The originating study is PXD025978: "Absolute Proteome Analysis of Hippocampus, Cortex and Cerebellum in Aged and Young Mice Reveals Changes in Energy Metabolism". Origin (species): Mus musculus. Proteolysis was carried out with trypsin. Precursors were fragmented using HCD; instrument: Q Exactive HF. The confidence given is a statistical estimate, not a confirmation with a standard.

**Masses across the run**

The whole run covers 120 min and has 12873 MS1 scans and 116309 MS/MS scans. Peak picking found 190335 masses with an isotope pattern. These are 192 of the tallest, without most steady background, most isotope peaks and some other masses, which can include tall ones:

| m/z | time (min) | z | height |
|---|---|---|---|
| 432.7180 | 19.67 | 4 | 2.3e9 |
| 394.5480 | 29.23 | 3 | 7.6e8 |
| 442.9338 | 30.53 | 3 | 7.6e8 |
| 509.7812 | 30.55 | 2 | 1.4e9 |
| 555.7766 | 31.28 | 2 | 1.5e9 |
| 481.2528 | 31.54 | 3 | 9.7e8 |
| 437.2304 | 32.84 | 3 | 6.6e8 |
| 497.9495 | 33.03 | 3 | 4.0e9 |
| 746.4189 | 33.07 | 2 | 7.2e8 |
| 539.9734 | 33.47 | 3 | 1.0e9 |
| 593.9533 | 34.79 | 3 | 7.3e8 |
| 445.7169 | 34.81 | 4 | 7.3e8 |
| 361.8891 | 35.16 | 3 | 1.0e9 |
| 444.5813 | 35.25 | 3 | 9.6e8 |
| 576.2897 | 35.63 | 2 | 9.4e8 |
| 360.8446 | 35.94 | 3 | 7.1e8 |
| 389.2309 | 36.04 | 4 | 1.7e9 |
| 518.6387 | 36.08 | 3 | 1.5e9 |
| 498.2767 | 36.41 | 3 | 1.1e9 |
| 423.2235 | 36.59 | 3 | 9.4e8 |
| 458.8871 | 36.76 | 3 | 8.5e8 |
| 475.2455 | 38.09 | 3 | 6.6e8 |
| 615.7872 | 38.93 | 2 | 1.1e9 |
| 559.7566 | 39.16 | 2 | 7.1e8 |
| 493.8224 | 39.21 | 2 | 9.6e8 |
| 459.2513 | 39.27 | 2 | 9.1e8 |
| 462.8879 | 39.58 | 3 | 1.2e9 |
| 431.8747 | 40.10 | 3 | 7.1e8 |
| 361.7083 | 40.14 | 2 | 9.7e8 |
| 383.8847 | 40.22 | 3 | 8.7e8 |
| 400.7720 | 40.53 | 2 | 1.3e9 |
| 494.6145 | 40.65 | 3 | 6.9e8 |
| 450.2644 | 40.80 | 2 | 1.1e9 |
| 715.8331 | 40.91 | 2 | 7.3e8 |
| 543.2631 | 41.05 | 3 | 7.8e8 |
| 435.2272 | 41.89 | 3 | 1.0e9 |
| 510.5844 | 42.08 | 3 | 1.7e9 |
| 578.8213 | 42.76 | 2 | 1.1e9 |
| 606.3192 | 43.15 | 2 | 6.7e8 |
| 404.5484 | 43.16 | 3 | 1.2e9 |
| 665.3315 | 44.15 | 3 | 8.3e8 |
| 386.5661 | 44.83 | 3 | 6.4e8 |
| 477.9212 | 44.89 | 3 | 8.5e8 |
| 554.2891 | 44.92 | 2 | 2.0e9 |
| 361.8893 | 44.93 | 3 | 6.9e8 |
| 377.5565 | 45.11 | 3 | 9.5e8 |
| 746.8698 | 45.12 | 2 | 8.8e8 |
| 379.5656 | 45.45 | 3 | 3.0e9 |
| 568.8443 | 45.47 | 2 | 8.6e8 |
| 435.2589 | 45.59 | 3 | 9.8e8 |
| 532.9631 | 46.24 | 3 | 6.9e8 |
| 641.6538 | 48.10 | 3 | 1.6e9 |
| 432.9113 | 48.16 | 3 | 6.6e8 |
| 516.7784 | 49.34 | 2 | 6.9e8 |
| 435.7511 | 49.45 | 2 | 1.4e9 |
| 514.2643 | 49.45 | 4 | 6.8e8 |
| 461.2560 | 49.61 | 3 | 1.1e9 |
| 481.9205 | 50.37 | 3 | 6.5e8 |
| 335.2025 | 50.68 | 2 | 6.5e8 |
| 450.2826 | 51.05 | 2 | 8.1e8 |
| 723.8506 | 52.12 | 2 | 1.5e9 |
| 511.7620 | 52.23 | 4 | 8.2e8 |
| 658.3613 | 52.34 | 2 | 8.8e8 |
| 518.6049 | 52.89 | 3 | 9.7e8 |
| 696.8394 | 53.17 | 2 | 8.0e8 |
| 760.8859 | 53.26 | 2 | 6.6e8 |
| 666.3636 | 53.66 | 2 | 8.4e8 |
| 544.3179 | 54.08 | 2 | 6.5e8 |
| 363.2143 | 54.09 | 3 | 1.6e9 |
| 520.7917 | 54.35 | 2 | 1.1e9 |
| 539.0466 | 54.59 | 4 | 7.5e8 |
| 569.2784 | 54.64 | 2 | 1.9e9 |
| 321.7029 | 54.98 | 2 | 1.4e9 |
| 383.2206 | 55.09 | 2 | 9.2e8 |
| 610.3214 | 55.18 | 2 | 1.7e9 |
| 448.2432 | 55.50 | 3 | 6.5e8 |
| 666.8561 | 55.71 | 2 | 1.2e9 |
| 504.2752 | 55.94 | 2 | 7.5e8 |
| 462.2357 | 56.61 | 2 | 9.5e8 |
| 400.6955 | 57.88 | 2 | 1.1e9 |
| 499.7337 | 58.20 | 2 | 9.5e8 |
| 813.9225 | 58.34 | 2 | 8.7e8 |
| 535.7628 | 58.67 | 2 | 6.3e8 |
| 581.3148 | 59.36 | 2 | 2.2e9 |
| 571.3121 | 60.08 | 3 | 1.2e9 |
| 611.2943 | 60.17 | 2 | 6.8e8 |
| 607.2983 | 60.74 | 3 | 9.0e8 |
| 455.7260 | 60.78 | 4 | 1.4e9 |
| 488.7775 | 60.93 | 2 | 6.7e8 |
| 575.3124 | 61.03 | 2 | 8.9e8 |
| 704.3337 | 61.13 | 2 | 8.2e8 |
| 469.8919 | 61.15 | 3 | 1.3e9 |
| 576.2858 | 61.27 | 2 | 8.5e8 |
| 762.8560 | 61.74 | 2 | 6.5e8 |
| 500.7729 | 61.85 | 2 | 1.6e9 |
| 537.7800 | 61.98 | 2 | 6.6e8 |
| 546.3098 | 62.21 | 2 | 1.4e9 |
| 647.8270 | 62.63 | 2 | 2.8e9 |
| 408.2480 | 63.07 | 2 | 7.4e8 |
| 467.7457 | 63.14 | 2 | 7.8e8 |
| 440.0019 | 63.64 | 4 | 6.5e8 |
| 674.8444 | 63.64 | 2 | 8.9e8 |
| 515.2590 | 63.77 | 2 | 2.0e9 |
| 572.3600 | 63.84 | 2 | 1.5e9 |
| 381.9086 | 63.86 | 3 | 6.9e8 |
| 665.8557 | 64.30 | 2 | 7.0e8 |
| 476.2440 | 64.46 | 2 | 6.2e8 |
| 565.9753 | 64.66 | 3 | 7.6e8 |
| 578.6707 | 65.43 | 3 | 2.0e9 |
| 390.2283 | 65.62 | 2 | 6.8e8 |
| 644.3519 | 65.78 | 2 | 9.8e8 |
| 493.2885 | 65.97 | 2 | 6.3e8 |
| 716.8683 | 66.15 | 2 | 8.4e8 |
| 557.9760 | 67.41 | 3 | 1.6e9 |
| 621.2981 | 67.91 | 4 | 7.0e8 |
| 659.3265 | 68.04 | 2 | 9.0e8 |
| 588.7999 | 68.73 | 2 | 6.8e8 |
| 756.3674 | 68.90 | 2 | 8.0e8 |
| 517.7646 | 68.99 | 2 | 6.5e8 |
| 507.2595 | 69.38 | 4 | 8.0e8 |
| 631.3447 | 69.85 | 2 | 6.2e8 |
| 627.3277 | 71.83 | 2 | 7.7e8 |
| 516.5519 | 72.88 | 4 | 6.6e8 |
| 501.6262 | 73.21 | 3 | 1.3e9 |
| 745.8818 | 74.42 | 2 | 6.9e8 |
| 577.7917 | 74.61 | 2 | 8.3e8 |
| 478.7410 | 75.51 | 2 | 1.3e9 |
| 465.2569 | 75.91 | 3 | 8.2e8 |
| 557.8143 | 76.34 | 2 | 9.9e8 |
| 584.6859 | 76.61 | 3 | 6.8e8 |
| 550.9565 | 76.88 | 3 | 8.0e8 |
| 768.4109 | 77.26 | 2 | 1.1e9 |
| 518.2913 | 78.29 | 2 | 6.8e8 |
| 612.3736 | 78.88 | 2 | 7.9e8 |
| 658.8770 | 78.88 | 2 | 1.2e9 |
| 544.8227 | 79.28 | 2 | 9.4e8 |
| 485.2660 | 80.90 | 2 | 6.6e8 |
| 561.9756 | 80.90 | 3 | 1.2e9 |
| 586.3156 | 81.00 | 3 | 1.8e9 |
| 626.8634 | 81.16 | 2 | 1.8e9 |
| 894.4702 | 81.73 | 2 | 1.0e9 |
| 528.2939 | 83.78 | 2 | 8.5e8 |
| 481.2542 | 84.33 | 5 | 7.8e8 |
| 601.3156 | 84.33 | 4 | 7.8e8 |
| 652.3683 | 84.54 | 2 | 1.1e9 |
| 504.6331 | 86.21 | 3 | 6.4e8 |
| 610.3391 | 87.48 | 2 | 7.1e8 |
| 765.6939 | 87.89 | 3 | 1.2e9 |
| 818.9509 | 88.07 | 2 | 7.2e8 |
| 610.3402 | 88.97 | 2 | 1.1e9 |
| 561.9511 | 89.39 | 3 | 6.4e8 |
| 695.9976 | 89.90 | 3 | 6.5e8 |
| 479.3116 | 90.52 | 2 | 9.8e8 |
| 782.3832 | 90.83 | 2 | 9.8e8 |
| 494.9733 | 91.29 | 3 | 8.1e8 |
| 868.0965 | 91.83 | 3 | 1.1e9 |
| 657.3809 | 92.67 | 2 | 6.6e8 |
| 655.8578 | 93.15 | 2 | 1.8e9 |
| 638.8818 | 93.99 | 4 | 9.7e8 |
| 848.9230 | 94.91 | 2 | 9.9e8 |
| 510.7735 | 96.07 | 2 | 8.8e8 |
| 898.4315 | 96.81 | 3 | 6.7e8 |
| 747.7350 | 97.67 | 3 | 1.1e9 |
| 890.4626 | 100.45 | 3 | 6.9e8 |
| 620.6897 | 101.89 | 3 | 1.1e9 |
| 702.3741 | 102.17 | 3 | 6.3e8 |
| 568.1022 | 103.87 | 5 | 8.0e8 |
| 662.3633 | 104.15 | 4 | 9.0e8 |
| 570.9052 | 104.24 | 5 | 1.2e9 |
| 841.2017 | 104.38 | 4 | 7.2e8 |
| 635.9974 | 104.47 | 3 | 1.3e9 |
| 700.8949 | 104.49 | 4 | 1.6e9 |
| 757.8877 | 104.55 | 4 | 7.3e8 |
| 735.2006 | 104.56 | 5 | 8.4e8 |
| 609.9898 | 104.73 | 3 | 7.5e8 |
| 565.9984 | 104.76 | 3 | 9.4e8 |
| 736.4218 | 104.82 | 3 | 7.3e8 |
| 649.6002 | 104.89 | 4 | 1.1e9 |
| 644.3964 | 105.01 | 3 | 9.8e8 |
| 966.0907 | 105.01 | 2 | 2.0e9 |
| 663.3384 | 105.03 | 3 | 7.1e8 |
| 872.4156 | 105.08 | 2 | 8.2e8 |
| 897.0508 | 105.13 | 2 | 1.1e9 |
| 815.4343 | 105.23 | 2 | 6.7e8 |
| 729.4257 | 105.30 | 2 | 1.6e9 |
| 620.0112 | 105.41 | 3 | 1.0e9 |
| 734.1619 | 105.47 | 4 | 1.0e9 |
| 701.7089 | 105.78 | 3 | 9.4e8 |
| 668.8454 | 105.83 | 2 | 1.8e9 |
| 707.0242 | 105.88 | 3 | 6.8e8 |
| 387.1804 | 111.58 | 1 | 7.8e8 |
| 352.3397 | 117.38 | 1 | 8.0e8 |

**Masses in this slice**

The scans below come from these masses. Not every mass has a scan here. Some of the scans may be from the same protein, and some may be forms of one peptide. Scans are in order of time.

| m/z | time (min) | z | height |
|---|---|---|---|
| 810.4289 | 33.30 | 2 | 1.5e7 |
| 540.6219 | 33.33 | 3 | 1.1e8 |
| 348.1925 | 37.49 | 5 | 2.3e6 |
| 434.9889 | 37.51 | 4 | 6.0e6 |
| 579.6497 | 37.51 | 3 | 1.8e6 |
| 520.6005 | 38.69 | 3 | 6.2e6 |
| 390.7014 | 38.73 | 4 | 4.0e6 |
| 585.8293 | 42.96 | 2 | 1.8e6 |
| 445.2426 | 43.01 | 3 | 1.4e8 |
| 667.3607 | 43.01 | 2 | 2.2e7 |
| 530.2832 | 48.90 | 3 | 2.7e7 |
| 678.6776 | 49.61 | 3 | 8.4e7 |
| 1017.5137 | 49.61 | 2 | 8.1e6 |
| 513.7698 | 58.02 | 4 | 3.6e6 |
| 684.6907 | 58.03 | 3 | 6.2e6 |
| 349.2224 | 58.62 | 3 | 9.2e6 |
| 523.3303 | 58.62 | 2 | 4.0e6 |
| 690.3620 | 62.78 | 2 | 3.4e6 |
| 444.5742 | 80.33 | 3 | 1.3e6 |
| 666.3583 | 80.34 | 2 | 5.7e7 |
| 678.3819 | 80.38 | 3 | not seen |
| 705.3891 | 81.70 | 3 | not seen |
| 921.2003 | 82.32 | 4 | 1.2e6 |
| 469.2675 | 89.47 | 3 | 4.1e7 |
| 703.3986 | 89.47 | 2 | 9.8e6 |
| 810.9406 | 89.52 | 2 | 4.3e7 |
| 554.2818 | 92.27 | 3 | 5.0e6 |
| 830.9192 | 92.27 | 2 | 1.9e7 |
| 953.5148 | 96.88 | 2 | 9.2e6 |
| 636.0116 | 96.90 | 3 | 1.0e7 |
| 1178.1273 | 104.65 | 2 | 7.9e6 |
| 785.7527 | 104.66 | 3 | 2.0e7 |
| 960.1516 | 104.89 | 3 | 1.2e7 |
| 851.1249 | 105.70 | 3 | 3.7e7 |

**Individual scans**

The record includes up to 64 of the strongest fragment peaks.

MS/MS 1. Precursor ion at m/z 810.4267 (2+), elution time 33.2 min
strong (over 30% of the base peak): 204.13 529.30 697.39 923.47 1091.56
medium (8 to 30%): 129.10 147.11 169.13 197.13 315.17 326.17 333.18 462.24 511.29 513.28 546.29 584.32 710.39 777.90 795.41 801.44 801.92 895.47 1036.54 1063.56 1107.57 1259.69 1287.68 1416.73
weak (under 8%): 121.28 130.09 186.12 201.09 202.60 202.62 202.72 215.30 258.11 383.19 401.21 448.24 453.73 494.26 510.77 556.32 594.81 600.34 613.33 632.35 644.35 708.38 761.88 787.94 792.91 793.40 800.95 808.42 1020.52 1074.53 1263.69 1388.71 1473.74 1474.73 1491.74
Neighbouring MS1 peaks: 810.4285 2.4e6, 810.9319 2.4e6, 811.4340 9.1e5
Identified fragments:
147.11: y1
204.13: y2
333.18: y3
529.30: y5
600.34: y6
697.39: y7
1036.54: y10
1107.57: y11
1263.69: y12
632.35: y12 2+
710.39: y14 2+
201.09: b2
258.11: b3
513.28: b5
584.32: b6
795.41: b8
923.47: b9
462.24: b9 2+
1020.52: b10
510.77: b10 2+
1091.56: b11
546.29: b11 2+
594.81: b12 2+
1287.68: b13
644.35: b13 2+
1416.73: b14
1473.74: b15
129.10: y1-H2O
130.09: y1-NH3
186.12: y2-H2O
315.17: y3-H2O
511.29: y5-H2O
808.42: y8-NH3
453.73: b9-NH3 2+
1074.53: b11-NH3
556.32: a6
895.47: a9
1063.56: a11
1259.69: a13
801.92: p-NH3 2+
169.13: int(PV-CO)
197.13: int(PV)
326.17: int(PVE)
383.19: int(PVEG)
494.26: int(PAPVE)
Assignment: AEGVRAPNQPAPVEGK (99%)
Source protein: Reticulon-1 (Rtn1, Q8K0T0)

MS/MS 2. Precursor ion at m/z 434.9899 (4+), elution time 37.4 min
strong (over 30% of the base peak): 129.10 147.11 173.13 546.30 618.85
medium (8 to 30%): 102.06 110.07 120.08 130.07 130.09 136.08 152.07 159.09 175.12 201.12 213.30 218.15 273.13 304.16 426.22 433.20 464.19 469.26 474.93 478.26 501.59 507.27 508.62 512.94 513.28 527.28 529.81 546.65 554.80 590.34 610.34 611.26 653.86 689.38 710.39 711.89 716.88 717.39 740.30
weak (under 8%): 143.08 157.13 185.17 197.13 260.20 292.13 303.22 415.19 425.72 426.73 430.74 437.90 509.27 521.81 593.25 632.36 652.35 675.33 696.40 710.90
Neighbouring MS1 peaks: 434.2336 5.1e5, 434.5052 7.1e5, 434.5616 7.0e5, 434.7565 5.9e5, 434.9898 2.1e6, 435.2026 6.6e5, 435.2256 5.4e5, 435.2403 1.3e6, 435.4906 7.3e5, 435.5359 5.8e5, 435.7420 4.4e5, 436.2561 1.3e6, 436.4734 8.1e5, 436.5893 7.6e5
Identified fragments:
147.11: y1
303.22: y2
546.30: y4
521.81: y8 2+
590.34: y9 2+
618.85: y10 2+
711.89: y11 2+
474.93: y11 3+
512.94: y12 3+
201.12: b2
426.22: b7 2+
129.10: y1-H2O
130.09: y1-NH3
610.34: y10-NH3 2+
173.13: a2
430.74: p-NH3 4+
513.28: int(LQDR)
110.07: immonium H
159.09: immonium W
Assignment: SLNWGHRVQLQDRK (99%)
Source protein: Thioredoxin reductase 2, mitochondrial (Txnrd2, Q9JLT4)

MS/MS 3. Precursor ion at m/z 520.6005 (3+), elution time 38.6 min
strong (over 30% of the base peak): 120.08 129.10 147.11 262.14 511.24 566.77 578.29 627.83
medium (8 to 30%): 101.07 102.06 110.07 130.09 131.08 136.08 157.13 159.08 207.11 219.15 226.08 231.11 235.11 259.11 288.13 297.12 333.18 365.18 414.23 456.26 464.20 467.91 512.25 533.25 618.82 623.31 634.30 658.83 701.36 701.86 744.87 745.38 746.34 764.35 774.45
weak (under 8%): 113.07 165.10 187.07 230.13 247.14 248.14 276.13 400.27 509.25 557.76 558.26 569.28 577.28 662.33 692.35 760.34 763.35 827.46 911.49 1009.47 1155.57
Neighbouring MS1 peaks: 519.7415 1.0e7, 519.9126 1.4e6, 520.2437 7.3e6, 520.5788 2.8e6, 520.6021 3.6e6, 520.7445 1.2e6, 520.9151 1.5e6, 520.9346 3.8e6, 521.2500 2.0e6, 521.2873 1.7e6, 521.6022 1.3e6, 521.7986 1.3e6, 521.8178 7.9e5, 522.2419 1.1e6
Identified fragments:
147.11: y1
262.14: y2
774.45: y7
911.49: y8
456.26: y8 2+
1155.57: y10
578.29: y10 2+
627.83: y11 2+
701.36: y12 2+
467.91: y12 3+
744.87: y13 2+
159.08: b2
129.10: y1-H2O
130.09: y1-NH3
569.28: y10-H2O 2+
618.82: y11-H2O 2+
692.35: y12-H2O 2+
288.13: b3-H2O
131.08: a2
207.11: int(SF-CO)
219.15: int(FV-CO)
235.11: int(SF)
247.14: int(FV)
102.06: immonium E
110.07: immonium H
120.08: immonium F
701.86: y12 2+ iso1
745.38: y13 2+ iso1
Assignment: ASFVDEHTVRGVDK (99%)
Source protein: Thioredoxin reductase 2, mitochondrial (Txnrd2, Q9JLT4)
Another precursor seems to contribute: QFEGLSDDK/2 at m/z 519.74, with b2 276.13, y4 464.20, y5 577.28, y6 634.30, y7 763.35

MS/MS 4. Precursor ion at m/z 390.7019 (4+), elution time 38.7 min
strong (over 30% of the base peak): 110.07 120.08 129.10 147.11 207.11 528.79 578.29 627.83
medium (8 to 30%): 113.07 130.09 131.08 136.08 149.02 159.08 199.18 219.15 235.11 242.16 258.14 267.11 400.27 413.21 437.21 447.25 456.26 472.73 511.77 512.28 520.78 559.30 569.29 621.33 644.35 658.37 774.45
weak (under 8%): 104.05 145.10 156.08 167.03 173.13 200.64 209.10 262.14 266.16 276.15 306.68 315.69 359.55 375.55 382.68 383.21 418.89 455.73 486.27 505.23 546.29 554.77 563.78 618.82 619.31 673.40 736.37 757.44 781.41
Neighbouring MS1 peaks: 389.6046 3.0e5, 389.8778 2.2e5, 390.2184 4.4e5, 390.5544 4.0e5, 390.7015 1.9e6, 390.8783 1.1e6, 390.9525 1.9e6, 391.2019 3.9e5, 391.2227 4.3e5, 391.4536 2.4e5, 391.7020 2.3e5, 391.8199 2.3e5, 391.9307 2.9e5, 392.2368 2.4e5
Same neutral mass as scan 3, in a different charge state and at about the same time. Recurring here: that scan's b2, y1, y2, y7, y8 2+, y10 2+ and y11 2+.
Identified fragments:
147.11: y1
262.14: y2
673.40: y6
774.45: y7
456.26: y8 2+
520.78: y9 2+
578.29: y10 2+
627.83: y11 2+
418.89: y11 3+
159.08: b2
129.10: y1-H2O
130.09: y1-NH3
447.25: y8-H2O 2+
511.77: y9-H2O 2+
569.29: y10-H2O 2+
618.82: y11-H2O 2+
619.31: y11-NH3 2+
736.37: y13-NH3 2+
131.08: a2
207.11: int(SF-CO)
235.11: int(SF)
267.11: int(EH)
110.07: immonium H
120.08: immonium F
Assignment: ASFVDEHTVRGVDK (99%)
Source protein: Thioredoxin reductase 2, mitochondrial (Txnrd2, Q9JLT4)

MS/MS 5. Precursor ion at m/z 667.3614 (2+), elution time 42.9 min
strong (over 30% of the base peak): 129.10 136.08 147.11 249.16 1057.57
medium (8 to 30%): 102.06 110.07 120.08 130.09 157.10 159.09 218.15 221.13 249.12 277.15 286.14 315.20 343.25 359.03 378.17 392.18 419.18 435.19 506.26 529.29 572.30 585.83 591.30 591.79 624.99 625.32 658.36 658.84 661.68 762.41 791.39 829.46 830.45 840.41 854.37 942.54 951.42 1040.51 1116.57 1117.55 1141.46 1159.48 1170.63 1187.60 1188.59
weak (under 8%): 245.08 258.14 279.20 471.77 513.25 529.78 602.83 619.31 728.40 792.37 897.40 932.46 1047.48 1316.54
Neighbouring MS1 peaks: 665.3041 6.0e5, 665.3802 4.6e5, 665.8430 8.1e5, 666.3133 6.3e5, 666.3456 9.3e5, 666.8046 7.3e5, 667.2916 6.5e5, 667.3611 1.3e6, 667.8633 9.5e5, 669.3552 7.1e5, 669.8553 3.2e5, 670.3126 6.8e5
Identified fragments:
147.11: y1
218.15: y2
572.30: y5
728.40: y6
829.46: y7
942.54: y8
471.77: y8 2+
1057.57: y9
529.29: y9 2+
585.83: y10 2+
277.15: b2
392.18: b3
762.41: b6
1116.57: b9
1187.60: b10
129.10: y1-H2O
130.09: y1-NH3
249.16: a2
658.36: p-H2O 2+
658.84: p-NH3 2+
102.06: immonium E
136.08: immonium Y
Assignment: YIDITRPQEAK (99%)
Source protein: Reticulon-1 (Rtn1, Q8K0T0)

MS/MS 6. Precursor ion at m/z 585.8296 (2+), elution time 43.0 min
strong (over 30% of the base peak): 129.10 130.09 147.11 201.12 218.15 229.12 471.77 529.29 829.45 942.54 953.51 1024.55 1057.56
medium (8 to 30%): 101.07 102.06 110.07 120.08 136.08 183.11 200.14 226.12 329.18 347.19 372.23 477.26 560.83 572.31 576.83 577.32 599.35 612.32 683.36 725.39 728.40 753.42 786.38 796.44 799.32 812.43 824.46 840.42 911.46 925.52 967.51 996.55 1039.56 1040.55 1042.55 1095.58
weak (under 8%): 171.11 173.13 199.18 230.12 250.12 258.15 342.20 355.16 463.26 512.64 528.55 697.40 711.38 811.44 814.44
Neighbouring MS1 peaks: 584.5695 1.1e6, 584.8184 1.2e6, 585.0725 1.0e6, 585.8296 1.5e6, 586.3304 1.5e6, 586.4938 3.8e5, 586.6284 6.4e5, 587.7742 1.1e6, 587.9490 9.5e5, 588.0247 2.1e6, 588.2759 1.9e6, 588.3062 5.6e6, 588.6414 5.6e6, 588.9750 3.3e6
Relative to scan 5, the neutral mass is about 163.06 Da lighter. The peaks in common include that scan's y2, y5, y6, y7, y8, y8 2+, y9 and y9 2+. Moved by the same mass: scan 5's b3 to 229.12 (b2 here), b6 to 599.35 (b5 here), b9 to 953.51 (b8 here), b10 to 1024.55 (b9 here).
Identified fragments:
147.11: y1
218.15: y2
347.19: y3
572.31: y5
728.40: y6
829.45: y7
942.54: y8
471.77: y8 2+
1057.56: y9
529.29: y9 2+
229.12: b2
342.20: b3
599.35: b5
824.46: b7
953.51: b8
477.26: b8 2+
1024.55: b9
129.10: y1-H2O
130.09: y1-NH3
200.14: y2-H2O
329.18: y3-H2O
711.38: y6-NH3
811.44: y7-H2O
812.43: y7-NH3
925.52: y8-NH3
463.26: y8-NH3 2+
1039.56: y9-H2O
1040.55: y9-NH3
201.12: a2
996.55: a9
576.83: p-H2O 2+
226.12: int(PQ)
355.16: int(PQE)
101.07: immonium Q
102.06: immonium E
Assignment: IDITRPQEAK (99%)
Source protein: Reticulon-1 (Rtn1, Q8K0T0)

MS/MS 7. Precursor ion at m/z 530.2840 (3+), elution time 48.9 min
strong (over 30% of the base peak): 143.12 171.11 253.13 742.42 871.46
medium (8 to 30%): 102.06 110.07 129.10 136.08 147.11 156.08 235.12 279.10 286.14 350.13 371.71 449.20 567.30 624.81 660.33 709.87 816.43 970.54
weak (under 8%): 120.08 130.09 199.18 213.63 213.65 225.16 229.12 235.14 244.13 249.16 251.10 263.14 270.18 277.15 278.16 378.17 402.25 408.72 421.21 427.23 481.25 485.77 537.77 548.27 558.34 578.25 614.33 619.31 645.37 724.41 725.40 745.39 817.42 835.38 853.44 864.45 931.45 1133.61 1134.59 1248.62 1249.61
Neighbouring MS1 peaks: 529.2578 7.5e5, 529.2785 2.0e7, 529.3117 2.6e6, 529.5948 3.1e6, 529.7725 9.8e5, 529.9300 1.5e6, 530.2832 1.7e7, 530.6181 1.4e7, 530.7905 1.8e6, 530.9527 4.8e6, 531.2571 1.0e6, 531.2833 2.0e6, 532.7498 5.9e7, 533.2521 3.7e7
Identified fragments:
147.11: y1
558.34: y5
645.37: y6
742.42: y7
371.71: y7 2+
871.46: y8
970.54: y9
485.77: y9 2+
1133.61: y10
567.30: y10 2+
1248.62: y11
624.81: y11 2+
660.33: y12 2+
709.87: y13 2+
745.39: y14 2+
171.11: b2
270.18: b3
619.31: b6
129.10: y1-H2O
130.09: y1-NH3
724.41: y7-H2O
725.40: y7-NH3
853.44: y8-H2O
427.23: y8-H2O 2+
143.12: a2
229.12: int(VE)
235.14: int(YV-CO)
251.10: int(DY-CO)
263.14: int(YV)
279.10: int(DY)
286.14: int(VAD)
350.13: int(ADY)
378.17: int(DYV)
449.20: int(VADY)
102.06: immonium E
136.08: immonium Y
Assignment: VAVADYVEPSPRGTK (99%)
Source protein: Thioredoxin reductase 2, mitochondrial (Txnrd2, Q9JLT4)

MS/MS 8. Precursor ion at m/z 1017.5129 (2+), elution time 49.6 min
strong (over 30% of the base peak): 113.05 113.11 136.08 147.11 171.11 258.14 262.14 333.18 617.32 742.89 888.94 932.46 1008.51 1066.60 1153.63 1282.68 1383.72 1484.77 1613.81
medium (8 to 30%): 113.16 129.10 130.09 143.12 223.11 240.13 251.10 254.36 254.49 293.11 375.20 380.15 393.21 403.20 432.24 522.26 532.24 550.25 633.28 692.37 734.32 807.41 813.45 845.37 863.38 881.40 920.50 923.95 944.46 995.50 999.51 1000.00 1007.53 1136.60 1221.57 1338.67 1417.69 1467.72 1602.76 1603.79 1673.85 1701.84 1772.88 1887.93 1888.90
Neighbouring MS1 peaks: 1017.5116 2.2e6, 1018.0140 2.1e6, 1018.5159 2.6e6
Identified fragments:
147.11: y1
262.14: y2
333.18: y3
432.24: y4
617.32: y6
813.45: y8
1066.60: y10
1153.63: y11
1282.68: y12
1383.72: y13
692.37: y13 2+
1484.77: y14
742.89: y14 2+
1613.81: y15
807.41: y15 2+
888.94: y16 2+
932.46: y17 2+
171.11: b2
258.14: b3
550.25: b5
881.40: b8
1221.57: b11
1417.69: b13
1602.76: b15
1701.84: b16
1772.88: b17
1887.93: b18
944.46: b18 2+
129.10: y1-H2O
130.09: y1-NH3
1136.60: y11-NH3
923.95: y17-NH3 2+
240.13: b3-H2O
403.20: b4-H2O
532.24: b5-H2O
633.28: b6-H2O
863.38: b8-H2O
143.12: a2
522.26: a5
1673.85: a16
1008.51: p-H2O 2+
223.11: int(SY-CO)
251.10: int(SY)
293.11: int(YE)
380.15: int(SYE)
136.08: immonium Y
Assignment: GLSYETTESPRPVGQVADK (99%)
Source protein: Reticulon-1 (Rtn1, Q8K0T0)

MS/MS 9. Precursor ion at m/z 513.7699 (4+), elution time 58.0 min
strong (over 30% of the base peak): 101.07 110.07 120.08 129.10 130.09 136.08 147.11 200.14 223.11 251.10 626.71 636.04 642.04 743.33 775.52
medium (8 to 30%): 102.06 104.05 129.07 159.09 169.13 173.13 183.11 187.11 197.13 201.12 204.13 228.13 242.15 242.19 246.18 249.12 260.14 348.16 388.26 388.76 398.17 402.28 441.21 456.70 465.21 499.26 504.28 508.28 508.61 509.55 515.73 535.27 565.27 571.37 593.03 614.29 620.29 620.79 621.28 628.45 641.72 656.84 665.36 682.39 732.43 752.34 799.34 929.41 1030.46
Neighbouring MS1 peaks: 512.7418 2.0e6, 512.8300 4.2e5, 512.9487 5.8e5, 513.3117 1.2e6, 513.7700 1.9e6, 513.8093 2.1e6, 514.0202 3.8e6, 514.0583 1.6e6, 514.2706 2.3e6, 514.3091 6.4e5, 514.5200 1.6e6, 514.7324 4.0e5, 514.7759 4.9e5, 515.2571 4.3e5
Identified fragments:
147.11: y1
204.13: y2
499.26: y5
614.29: y6
743.33: y7
929.41: y8
465.21: y8 2+
1030.46: y9
515.73: y9 2+
565.27: y10 2+
242.19: b2
682.39: b6
129.10: y1-H2O
130.09: y1-NH3
187.11: y2-NH3
456.70: y8-NH3 2+
620.29: y11-H2O 2+
620.79: y11-NH3 2+
665.36: b6-NH3
441.21: int(PTNQ)
101.07: immonium Q
102.06: immonium E
110.07: immonium H
159.09: immonium W
Assignment: KLPTNQLQVTWEDHASGK (99%)
Source protein: Thioredoxin reductase 2, mitochondrial (Txnrd2, Q9JLT4)
Another precursor seems to contribute: SYFLIVRK/2 at m/z 513.31, with b2 251.10, b3 398.17, y3 402.28, y5 628.45, y6 775.52

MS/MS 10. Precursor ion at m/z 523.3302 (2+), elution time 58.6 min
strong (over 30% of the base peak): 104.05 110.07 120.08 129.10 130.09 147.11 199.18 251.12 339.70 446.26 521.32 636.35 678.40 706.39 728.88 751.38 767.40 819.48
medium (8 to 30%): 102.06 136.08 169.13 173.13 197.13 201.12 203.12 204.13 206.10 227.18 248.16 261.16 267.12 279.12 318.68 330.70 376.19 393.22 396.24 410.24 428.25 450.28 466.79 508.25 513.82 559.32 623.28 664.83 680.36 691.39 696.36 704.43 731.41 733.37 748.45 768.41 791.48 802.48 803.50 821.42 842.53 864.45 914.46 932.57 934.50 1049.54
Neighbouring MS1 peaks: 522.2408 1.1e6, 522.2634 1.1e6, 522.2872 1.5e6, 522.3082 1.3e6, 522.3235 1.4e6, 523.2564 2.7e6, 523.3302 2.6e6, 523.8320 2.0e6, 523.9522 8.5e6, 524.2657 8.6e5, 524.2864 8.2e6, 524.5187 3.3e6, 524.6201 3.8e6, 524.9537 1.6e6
Identified fragments:
147.11: y1
204.13: y2
748.45: y6
819.48: y7
410.24: y7 2+
932.57: y8
466.79: y8 2+
227.18: b2
842.53: b7
450.28: b8 2+
129.10: y1-H2O
130.09: y1-NH3
731.41: y6-NH3
199.18: a2
120.08: immonium F
Assignment: LLAQRLFGK (95%)
Source protein: Thioredoxin reductase 2, mitochondrial (Txnrd2, Q9JLT4)
Another precursor seems to contribute: ITRTSFLDDAFRK/3 at m/z 523.95, with y4 521.32, b5 559.32, y5 636.35, b6 706.39, y6 751.38, y7 864.45, b8 934.50

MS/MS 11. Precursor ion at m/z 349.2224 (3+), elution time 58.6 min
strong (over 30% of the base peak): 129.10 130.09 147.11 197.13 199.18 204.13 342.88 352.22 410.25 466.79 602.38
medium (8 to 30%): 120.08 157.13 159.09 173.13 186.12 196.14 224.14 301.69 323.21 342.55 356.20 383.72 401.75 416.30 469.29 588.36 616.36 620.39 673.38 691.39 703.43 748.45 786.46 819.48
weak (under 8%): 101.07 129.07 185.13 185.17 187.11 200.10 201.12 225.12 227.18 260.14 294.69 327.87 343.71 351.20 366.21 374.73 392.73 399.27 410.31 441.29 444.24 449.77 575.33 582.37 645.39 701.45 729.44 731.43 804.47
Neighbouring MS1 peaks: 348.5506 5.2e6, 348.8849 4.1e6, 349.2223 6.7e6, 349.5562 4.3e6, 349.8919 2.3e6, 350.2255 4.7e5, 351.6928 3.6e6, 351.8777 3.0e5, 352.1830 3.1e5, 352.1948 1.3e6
The same neutral mass as scan 10, at another charge and at about the same time. Recurring here: that scan's b2, y1, y2, y6, y7, y7 2+ and y8 2+.
Identified fragments:
147.11: y1
204.13: y2
351.20: y3
620.39: y5
748.45: y6
374.73: y6 2+
819.48: y7
410.25: y7 2+
466.79: y8 2+
227.18: b2
582.37: b5
129.10: y1-H2O
130.09: y1-NH3
186.12: y2-H2O
187.11: y2-NH3
731.43: y6-NH3
366.21: y6-NH3 2+
199.18: a2
157.13: int(LA-CO)
185.13: int(LA)
200.10: int(AQ)
356.20: int(AQR)
469.29: int(LAQR)
101.07: immonium Q
120.08: immonium F
Assignment: LLAQRLFGK (99%)
Source protein: Thioredoxin reductase 2, mitochondrial (Txnrd2, Q9JLT4)

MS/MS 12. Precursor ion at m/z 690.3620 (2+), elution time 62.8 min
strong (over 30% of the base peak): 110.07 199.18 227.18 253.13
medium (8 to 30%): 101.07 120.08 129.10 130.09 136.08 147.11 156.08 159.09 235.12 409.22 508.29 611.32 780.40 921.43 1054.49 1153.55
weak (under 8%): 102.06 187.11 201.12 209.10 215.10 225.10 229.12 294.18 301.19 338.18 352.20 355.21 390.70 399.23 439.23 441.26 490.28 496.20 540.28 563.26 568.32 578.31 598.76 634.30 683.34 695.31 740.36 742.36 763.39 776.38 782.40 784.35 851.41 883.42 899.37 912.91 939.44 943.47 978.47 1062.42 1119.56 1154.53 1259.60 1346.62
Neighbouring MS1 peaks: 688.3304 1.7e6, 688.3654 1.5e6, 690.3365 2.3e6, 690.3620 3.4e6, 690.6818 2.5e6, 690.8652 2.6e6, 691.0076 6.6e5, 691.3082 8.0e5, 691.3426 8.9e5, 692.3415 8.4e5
Identified fragments:
156.08: y1
253.13: y2
352.20: y3
439.23: y4
540.28: y5
611.32: y6
740.36: y7
1054.49: y10
1153.55: y11
227.18: b2
235.12: y2-H2O
199.18: a2
187.11: int(SV)
215.10: int(VD)
399.23: int(IVDA)
101.07: immonium Q
102.06: immonium E
110.07: immonium H
Assignment: IIVDAQEATSVPH (99%)
Source protein: Thioredoxin reductase 2, mitochondrial (Txnrd2, Q9JLT4)

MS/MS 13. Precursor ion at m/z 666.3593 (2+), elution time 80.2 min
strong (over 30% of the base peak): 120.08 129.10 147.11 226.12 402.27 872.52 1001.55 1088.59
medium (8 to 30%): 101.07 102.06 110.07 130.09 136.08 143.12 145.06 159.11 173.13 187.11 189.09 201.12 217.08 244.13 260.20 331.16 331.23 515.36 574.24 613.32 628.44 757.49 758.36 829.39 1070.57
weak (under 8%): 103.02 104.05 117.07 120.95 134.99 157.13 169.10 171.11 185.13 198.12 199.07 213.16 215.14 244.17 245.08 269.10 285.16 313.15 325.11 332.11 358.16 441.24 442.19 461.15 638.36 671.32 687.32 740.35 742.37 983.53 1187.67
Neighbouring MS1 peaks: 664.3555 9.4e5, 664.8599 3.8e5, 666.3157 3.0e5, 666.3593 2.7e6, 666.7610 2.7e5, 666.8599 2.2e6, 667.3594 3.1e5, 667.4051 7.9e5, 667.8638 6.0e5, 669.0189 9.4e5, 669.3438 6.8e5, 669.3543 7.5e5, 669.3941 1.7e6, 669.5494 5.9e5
Identified fragments:
147.11: y1
260.20: y2
331.23: y3
402.27: y4
515.36: y5
628.44: y6
757.49: y7
872.52: y8
1001.55: y9
1088.59: y10
1187.67: y11
145.06: b2
244.13: b3
331.16: b4
129.10: y1-H2O
130.09: y1-NH3
983.53: y9-H2O
1070.57: y10-H2O
226.12: b3-H2O
313.15: b4-H2O
442.19: b5-H2O
117.07: a2
157.13: int(IA-CO)
159.11: int(SV-CO)
169.10: int(SV-H2O)
185.13: int(IA)
187.11: int(SV)
189.09: int(SE-CO)
199.07: int(SE-H2O)
217.08: int(SE)
245.08: int(ED)
332.11: int(SED)
358.16: int(DEL)
461.15: int(SEDE)
102.06: immonium E
Assignment: GSVSEDELIAAIK (99%)
Source protein: Reticulon-1 (Rtn1, Q8K0T0)

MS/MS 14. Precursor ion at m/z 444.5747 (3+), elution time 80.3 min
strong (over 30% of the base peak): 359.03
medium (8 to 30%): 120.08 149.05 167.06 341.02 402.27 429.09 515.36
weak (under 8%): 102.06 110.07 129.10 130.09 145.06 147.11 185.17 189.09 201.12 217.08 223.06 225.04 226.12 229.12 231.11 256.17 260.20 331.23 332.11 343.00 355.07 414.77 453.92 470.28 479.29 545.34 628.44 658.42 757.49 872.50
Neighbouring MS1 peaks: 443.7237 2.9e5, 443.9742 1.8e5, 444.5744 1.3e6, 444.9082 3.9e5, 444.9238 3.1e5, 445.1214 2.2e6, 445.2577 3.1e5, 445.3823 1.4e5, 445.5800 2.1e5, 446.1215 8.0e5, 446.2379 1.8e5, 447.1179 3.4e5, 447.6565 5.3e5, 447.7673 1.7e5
Same neutral mass as scan 13, in a different charge state and at about the same time. The peaks in common include scan 13's y1, y2, y3, y4, y5, y6, y7 and y8.
Identified fragments:
147.11: y1
260.20: y2
331.23: y3
402.27: y4
515.36: y5
628.44: y6
757.49: y7
872.50: y8
145.06: b2
129.10: y1-H2O
130.09: y1-NH3
226.12: b3-H2O
102.06: immonium E
Assignment: GSVSEDELIAAIK (99%)
Source protein: Reticulon-1 (Rtn1, Q8K0T0)

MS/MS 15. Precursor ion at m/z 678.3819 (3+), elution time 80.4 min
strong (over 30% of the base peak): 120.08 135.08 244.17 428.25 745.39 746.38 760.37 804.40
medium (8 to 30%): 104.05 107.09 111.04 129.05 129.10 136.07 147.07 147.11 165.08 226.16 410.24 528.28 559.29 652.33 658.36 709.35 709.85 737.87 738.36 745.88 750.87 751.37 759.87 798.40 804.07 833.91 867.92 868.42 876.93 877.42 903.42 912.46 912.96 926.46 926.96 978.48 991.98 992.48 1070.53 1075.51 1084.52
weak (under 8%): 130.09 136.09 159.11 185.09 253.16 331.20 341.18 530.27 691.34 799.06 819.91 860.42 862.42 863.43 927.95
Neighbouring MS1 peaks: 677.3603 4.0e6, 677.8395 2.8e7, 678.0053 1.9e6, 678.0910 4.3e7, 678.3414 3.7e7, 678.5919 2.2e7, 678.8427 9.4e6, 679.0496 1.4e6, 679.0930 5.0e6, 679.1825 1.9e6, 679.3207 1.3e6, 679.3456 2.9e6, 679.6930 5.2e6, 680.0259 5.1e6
Identified fragments: none made
Assignment: none found

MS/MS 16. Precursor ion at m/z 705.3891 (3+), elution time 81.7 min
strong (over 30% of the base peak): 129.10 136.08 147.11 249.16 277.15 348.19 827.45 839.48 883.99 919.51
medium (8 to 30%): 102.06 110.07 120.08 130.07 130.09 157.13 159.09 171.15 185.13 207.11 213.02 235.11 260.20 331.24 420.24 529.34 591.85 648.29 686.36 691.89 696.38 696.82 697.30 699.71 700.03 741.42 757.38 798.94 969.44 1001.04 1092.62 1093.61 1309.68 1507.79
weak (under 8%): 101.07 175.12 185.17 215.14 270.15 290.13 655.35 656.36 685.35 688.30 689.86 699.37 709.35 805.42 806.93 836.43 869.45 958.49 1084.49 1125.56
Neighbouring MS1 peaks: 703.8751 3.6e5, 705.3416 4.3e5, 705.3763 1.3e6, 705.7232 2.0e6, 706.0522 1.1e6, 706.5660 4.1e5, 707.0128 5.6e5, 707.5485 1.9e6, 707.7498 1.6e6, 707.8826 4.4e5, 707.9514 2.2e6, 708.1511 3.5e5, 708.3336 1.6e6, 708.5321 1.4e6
Identified fragments:
147.11: y1
260.20: y2
331.24: y3
529.34: y5
591.85: y11 2+
656.36: y12 2+
691.89: y13 2+
741.42: y14 2+
798.94: y15 2+
827.45: y16 2+
883.99: y17 2+
919.51: y18 2+
1001.04: y19 2+
277.15: b2
348.19: b3
686.36: b13 2+
129.10: y1-H2O
130.09: y1-NH3
249.16: a2
699.71: p-NH3 3+
157.13: int(AI-CO)
185.13: int(AI)
207.11: int(YA-CO)
215.14: int(LT)
235.11: int(YA)
270.15: int(PTA)
102.06: immonium E
136.08: immonium Y
Assignment: IYAIGDVAEGRPELTPTAIK (99%)
Source protein: Thioredoxin reductase 2, mitochondrial (Txnrd2, Q9JLT4)

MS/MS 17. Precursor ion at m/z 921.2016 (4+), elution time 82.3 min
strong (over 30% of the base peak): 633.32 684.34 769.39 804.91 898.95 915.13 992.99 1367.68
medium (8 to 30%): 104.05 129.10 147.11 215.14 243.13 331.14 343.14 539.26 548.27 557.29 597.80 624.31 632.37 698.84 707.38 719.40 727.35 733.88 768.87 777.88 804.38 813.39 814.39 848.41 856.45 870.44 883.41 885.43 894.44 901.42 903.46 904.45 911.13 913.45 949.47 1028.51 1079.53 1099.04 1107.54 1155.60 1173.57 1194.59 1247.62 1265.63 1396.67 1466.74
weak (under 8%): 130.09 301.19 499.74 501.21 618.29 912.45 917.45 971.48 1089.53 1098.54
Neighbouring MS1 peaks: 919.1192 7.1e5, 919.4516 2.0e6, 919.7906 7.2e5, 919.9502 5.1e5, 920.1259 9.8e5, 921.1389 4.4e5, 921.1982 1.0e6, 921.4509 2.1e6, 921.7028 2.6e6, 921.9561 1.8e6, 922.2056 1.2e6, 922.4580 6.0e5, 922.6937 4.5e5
Identified fragments:
147.11: y1
632.37: y6
719.40: y7
856.45: y8
971.48: y9
1155.60: y11
1367.68: y13
684.34: y13 2+
1466.74: y14
733.88: y14 2+
804.91: y16 2+
870.44: y17 2+
898.95: y18 2+
949.47: y19 2+
992.99: y20 2+
1028.51: y21 2+
243.13: b2
814.39: b8
901.42: b9
499.74: b10 2+
548.27: b11 2+
1194.59: b12
597.80: b12 2+
1265.63: b13
633.32: b13 2+
1396.67: b14
698.84: b14 2+
129.10: y1-H2O
130.09: y1-NH3
883.41: b9-H2O
539.26: b11-H2O 2+
1247.62: b13-H2O
624.31: b13-H2O 2+
215.14: a2
331.14: int(GMAA)
104.05: immonium M
Assignment: ELCSGPARSPPVAMETASTGMAAVPDALDHSPSSTLK (90%)
Source protein: Reticulon-1 (Rtn1, Q8K0T0)

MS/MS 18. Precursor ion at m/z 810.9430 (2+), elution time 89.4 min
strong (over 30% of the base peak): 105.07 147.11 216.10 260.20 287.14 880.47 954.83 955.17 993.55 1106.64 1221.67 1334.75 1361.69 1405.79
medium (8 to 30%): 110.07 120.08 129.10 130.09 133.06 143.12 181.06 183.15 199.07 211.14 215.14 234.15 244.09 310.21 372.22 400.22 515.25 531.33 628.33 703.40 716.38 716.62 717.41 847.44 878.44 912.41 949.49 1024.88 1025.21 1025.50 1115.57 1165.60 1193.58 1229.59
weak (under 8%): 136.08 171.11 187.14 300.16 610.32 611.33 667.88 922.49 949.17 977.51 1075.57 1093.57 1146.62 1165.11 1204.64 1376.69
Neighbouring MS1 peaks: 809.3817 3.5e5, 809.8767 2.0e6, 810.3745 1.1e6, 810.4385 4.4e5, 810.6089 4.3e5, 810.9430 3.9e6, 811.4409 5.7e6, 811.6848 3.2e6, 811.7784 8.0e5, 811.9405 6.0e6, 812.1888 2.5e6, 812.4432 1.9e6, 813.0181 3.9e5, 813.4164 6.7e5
Identified fragments:
147.11: y1
260.20: y2
531.33: y4
717.41: y5
880.47: y6
993.55: y7
1106.64: y8
1221.67: y9
611.33: y9 2+
1334.75: y10
667.88: y10 2+
1405.79: y11
703.40: y11 2+
216.10: b2
287.14: b3
400.22: b4
515.25: b5
628.33: b6
1361.69: b11
129.10: y1-H2O
130.09: y1-NH3
1204.64: y9-NH3
199.07: b2-NH3
610.32: b6-H2O
372.22: a4
300.16: int(AID)
136.08: immonium Y
Assignment: SQAIDLLYWRDIK (99%)
Source protein: a variant or close relative of Reticulon-1 (Rtn1, Q8K0T0)

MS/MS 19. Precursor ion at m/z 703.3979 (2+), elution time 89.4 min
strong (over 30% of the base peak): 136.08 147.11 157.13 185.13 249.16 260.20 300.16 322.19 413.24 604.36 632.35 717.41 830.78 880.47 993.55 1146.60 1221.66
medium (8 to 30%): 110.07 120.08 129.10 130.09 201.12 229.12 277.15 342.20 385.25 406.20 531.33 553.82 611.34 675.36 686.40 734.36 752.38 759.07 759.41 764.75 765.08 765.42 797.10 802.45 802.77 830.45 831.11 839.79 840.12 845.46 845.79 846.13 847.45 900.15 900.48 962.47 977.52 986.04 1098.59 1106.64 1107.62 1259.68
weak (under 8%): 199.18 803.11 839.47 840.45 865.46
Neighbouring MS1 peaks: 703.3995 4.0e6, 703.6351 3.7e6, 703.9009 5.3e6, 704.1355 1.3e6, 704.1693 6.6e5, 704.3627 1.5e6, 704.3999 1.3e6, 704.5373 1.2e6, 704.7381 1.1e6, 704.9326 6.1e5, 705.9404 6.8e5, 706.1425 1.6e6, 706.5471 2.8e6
Relative to scan 18, the neutral mass is about 215.09 Da lighter. The peaks in common include scan 18's y2, y4, y5, y6, y7, y8, y9 and y9 2+. Moved by the same mass: scan 18's b4 to 185.13 (b2 here), b5 to 300.16 (b3 here), b6 to 413.24 (b4 here), b11 to 1146.60 (b9 here).
Identified fragments:
147.11: y1
260.20: y2
531.33: y4
717.41: y5
880.47: y6
993.55: y7
1106.64: y8
553.82: y8 2+
1221.66: y9
611.34: y9 2+
185.13: b2
300.16: b3
413.24: b4
1146.60: b9
1259.68: b10
129.10: y1-H2O
130.09: y1-NH3
157.13: a2
385.25: a4
201.12: int(ID-CO)
229.12: int(ID)
249.16: int(LY-CO)
277.15: int(LY)
342.20: int(IDL)
136.08: immonium Y
Assignment: AIDLLYWRDIK (99%)
Source protein: Reticulon-1 (Rtn1, Q8K0T0)

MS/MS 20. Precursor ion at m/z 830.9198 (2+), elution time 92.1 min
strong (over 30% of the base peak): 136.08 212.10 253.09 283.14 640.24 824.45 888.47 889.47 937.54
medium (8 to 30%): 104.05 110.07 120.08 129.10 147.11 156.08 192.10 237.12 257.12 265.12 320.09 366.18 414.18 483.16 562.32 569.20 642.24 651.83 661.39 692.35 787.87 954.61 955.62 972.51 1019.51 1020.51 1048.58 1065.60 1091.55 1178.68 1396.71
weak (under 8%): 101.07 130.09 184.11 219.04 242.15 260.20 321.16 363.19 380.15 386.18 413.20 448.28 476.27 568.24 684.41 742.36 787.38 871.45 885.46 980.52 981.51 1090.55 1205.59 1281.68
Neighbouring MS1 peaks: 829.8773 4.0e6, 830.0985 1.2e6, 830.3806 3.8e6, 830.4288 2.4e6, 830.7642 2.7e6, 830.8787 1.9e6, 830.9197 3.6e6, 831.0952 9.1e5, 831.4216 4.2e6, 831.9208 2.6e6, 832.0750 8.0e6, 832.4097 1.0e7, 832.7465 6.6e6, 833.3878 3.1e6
Identified fragments:
147.11: y1
260.20: y2
448.28: y4
562.32: y5
661.39: y6
824.45: y7
937.54: y8
1065.60: y9
1178.68: y10
1281.68: y11
1396.71: y12
265.12: b2
380.15: b3
483.16: b4
129.10: y1-H2O
130.09: y1-NH3
1048.58: y9-NH3
237.12: a2
320.09: int(TDC)
101.07: immonium Q
136.08: immonium Y
Assignment: YTDCLQLYVNSTLK (99%)
Source protein: Reticulon-1 (Rtn1, Q8K0T0)

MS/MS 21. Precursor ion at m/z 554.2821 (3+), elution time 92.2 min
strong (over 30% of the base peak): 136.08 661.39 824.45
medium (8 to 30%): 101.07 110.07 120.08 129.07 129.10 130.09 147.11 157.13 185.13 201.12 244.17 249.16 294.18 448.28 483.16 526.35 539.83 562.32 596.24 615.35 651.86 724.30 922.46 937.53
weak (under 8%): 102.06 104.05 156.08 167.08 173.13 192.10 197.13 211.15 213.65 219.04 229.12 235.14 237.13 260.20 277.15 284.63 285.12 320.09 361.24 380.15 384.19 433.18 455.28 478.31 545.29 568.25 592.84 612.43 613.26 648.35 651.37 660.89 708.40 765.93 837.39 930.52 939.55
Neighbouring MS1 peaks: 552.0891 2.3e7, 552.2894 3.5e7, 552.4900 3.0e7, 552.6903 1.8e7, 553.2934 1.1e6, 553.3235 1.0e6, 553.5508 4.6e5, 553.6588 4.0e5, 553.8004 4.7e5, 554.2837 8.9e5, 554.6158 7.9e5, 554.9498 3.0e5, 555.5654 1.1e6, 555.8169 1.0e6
The same neutral mass as scan 20, in a different charge state and at about the same time. Shared peaks include that scan's b4, y1, y2, y4, y5, y6, y7 and y8.
Identified fragments:
147.11: y1
260.20: y2
361.24: y3
448.28: y4
562.32: y5
661.39: y6
824.45: y7
937.53: y8
380.15: b3
483.16: b4
596.24: b5
724.30: b6
837.39: b7
129.10: y1-H2O
130.09: y1-NH3
545.29: y5-NH3
237.13: a2
568.25: a5
219.04: int(DC)
249.16: int(LY-CO)
277.15: int(LY)
320.09: int(TDC)
433.18: int(TDCL)
101.07: immonium Q
136.08: immonium Y
Assignment: YTDCLQLYVNSTLK (99%)
Source protein: Reticulon-1 (Rtn1, Q8K0T0)

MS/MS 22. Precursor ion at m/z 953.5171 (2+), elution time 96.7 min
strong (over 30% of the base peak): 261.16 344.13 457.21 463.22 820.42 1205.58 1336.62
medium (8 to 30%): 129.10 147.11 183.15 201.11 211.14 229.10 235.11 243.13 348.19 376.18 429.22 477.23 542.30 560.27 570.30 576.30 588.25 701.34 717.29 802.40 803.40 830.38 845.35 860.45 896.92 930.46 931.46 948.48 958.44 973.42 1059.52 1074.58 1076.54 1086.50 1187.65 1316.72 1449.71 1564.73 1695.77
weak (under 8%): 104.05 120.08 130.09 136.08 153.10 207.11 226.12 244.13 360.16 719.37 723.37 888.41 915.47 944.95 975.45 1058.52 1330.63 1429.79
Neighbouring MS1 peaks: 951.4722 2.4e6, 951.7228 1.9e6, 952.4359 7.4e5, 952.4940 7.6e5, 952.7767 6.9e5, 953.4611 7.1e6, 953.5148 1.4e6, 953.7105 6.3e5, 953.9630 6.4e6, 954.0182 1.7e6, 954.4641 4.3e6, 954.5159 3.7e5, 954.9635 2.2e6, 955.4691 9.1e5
Identified fragments:
147.11: y1
860.45: y7
1074.58: y9
1187.65: y10
1316.72: y11
1429.79: y12
235.11: b2
348.19: b3
477.23: b4
719.37: b6
129.10: y1-H2O
130.09: y1-NH3
207.11: a2
136.08: immonium Y
Assignment: AYLELEITLSQEQIQK (99%)
Source protein: Reticulon-1 (Rtn1, Q8K0T0)

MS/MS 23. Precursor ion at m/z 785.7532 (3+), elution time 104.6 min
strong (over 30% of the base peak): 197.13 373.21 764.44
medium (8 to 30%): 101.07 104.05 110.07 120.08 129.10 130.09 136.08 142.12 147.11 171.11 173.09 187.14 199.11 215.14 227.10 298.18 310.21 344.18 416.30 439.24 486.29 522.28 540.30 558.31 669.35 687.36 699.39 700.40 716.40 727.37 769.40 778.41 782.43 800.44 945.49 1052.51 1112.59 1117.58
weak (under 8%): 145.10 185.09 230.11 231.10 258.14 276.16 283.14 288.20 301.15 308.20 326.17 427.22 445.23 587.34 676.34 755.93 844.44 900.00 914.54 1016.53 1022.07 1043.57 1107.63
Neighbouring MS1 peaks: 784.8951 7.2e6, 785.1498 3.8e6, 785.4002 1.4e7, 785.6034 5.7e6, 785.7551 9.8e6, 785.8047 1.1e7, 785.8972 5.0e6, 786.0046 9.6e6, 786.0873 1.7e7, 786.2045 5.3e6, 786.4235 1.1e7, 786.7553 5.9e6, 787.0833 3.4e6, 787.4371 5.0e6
Identified fragments:
147.11: y1
276.16: y2
373.21: y3
486.29: y4
587.34: y5
844.44: y7
945.49: y8
1016.53: y9
1117.58: y10
778.41: y14 2+
215.14: b2
558.31: b5
800.44: b7
1107.63: b10
129.10: y1-H2O
130.09: y1-NH3
258.14: y2-H2O
769.40: y14-H2O 2+
1112.59: y20-H2O 2+
197.13: b2-H2O
310.21: b3-H2O
540.30: b5-H2O
782.43: b7-H2O
187.14: a2
145.10: int(TA-CO)
173.09: int(TA)
199.11: int(EP-CO)
227.10: int(EP)
230.11: int(TQ)
231.10: int(TE)
283.14: int(ATQ-H2O)
301.15: int(ATQ)
308.20: int(PPL)
326.17: int(LTE-H2O)
344.18: int(LTE)
445.23: int(TLTE)
101.07: immonium Q
104.05: immonium M
Assignment: ITLTEIEPPLMTATQETIPEK (95%)
Source protein: Reticulon-1 (Rtn1, Q8K0T0)

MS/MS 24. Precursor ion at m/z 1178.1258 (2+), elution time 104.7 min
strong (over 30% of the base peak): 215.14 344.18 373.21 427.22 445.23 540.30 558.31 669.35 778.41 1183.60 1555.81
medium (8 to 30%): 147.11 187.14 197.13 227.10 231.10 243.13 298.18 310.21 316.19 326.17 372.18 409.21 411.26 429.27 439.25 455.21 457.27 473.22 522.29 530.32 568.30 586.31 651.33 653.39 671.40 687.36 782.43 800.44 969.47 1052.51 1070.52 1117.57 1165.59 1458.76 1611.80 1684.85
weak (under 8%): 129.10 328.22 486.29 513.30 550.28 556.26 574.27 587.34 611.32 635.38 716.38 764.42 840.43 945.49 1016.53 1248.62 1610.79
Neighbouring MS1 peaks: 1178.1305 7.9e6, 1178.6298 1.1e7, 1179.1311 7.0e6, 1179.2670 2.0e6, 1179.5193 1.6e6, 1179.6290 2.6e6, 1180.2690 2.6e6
Same neutral mass as scan 23, at another charge and at about the same time. Recurring here: scan 23's y1, y3, y4, y5, y8, y9, y10 and y14 2+.
Identified fragments:
147.11: y1
373.21: y3
486.29: y4
587.34: y5
716.38: y6
945.49: y8
1016.53: y9
1117.57: y10
1248.62: y11
1458.76: y13
1555.81: y14
778.41: y14 2+
1684.85: y15
215.14: b2
328.22: b3
429.27: b4
558.31: b5
671.40: b6
800.44: b7
129.10: y1-H2O
197.13: b2-H2O
310.21: b3-H2O
411.26: b4-H2O
540.30: b5-H2O
653.39: b6-H2O
782.43: b7-H2O
187.14: a2
530.32: a5
227.10: int(EP)
231.10: int(TE)
243.13: int(EI)
298.18: int(TLT-H2O)
316.19: int(TLT)
326.17: int(LTE-H2O)
344.18: int(LTE)
372.18: int(EIE)
445.23: int(TLTE)
457.27: int(LTEI)
473.22: int(TEIE)
611.32: int(PPLMTA)
Assignment: ITLTEIEPPLMTATQETIPEK (99%)
Source protein: Reticulon-1 (Rtn1, Q8K0T0)

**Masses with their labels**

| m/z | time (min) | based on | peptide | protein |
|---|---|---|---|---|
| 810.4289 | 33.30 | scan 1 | AEGVRAPNQPAPVEGK | Rtn1 |
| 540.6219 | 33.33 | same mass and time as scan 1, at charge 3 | AEGVRAPNQPAPVEGK | Rtn1 |
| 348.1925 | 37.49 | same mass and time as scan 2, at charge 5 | SLNWGHRVQLQDRK | Txnrd2 |
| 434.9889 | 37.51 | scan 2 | SLNWGHRVQLQDRK | Txnrd2 |
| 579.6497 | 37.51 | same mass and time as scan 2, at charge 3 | SLNWGHRVQLQDRK | Txnrd2 |
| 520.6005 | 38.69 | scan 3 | ASFVDEHTVRGVDK | Txnrd2 |
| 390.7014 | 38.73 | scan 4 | ASFVDEHTVRGVDK | Txnrd2 |
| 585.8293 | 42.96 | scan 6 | IDITRPQEAK | Rtn1 |
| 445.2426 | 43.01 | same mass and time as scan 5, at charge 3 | YIDITRPQEAK | Rtn1 |
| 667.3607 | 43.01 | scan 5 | YIDITRPQEAK | Rtn1 |
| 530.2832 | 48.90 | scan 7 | VAVADYVEPSPRGTK | Txnrd2 |
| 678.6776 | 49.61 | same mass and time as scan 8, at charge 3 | GLSYETTESPRPVGQVADK | Rtn1 |
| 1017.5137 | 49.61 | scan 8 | GLSYETTESPRPVGQVADK | Rtn1 |
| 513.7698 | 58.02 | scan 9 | KLPTNQLQVTWEDHASGK | Txnrd2 |
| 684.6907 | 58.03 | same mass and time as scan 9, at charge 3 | KLPTNQLQVTWEDHASGK | Txnrd2 |
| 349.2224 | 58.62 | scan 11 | LLAQRLFGK | Txnrd2 |
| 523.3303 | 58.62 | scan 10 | LLAQRLFGK | Txnrd2 |
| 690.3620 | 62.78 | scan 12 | IIVDAQEATSVPH | Txnrd2 |
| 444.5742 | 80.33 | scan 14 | GSVSEDELIAAIK | Rtn1 |
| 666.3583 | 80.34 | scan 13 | GSVSEDELIAAIK | Rtn1 |
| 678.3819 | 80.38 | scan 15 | unknown | - |
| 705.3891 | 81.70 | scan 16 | IYAIGDVAEGRPELTPTAIK | Txnrd2 |
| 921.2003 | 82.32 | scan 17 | ELCSGPARSPPVAMETASTGMAAVPDALDHSPSSTLK | Rtn1 |
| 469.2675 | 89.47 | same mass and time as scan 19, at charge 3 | AIDLLYWRDIK | Rtn1 |
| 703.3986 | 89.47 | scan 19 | AIDLLYWRDIK | Rtn1 |
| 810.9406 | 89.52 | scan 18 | SQAIDLLYWRDIK | a variant or close relative of Rtn1 |
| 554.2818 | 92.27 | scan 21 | YTDCLQLYVNSTLK | Rtn1 |
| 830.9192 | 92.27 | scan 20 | YTDCLQLYVNSTLK | Rtn1 |
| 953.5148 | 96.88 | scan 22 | AYLELEITLSQEQIQK | Rtn1 |
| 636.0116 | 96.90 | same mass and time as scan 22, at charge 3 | AYLELEITLSQEQIQK | Rtn1 |
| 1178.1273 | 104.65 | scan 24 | ITLTEIEPPLMTATQETIPEK | Rtn1 |
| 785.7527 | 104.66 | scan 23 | ITLTEIEPPLMTATQETIPEK | Rtn1 |
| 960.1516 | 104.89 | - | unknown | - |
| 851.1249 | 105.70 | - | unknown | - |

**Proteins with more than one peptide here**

- Scans 1, 5, 6, 8, 13, 14, 17, 18, 19, 20, 21, 22, 23 and 24: 11 peptides of Reticulon-1 (Rtn1, Q8K0T0) or of its close relatives.
- Scans 2, 3, 4, 7, 9, 10, 11, 12 and 16: 7 peptides of Thioredoxin reductase 2, mitochondrial (Txnrd2, Q9JLT4). These scans cover residues 65-79, 138-151, 159-172, 286-303, 341-373 and 377-385 of its 524 residues.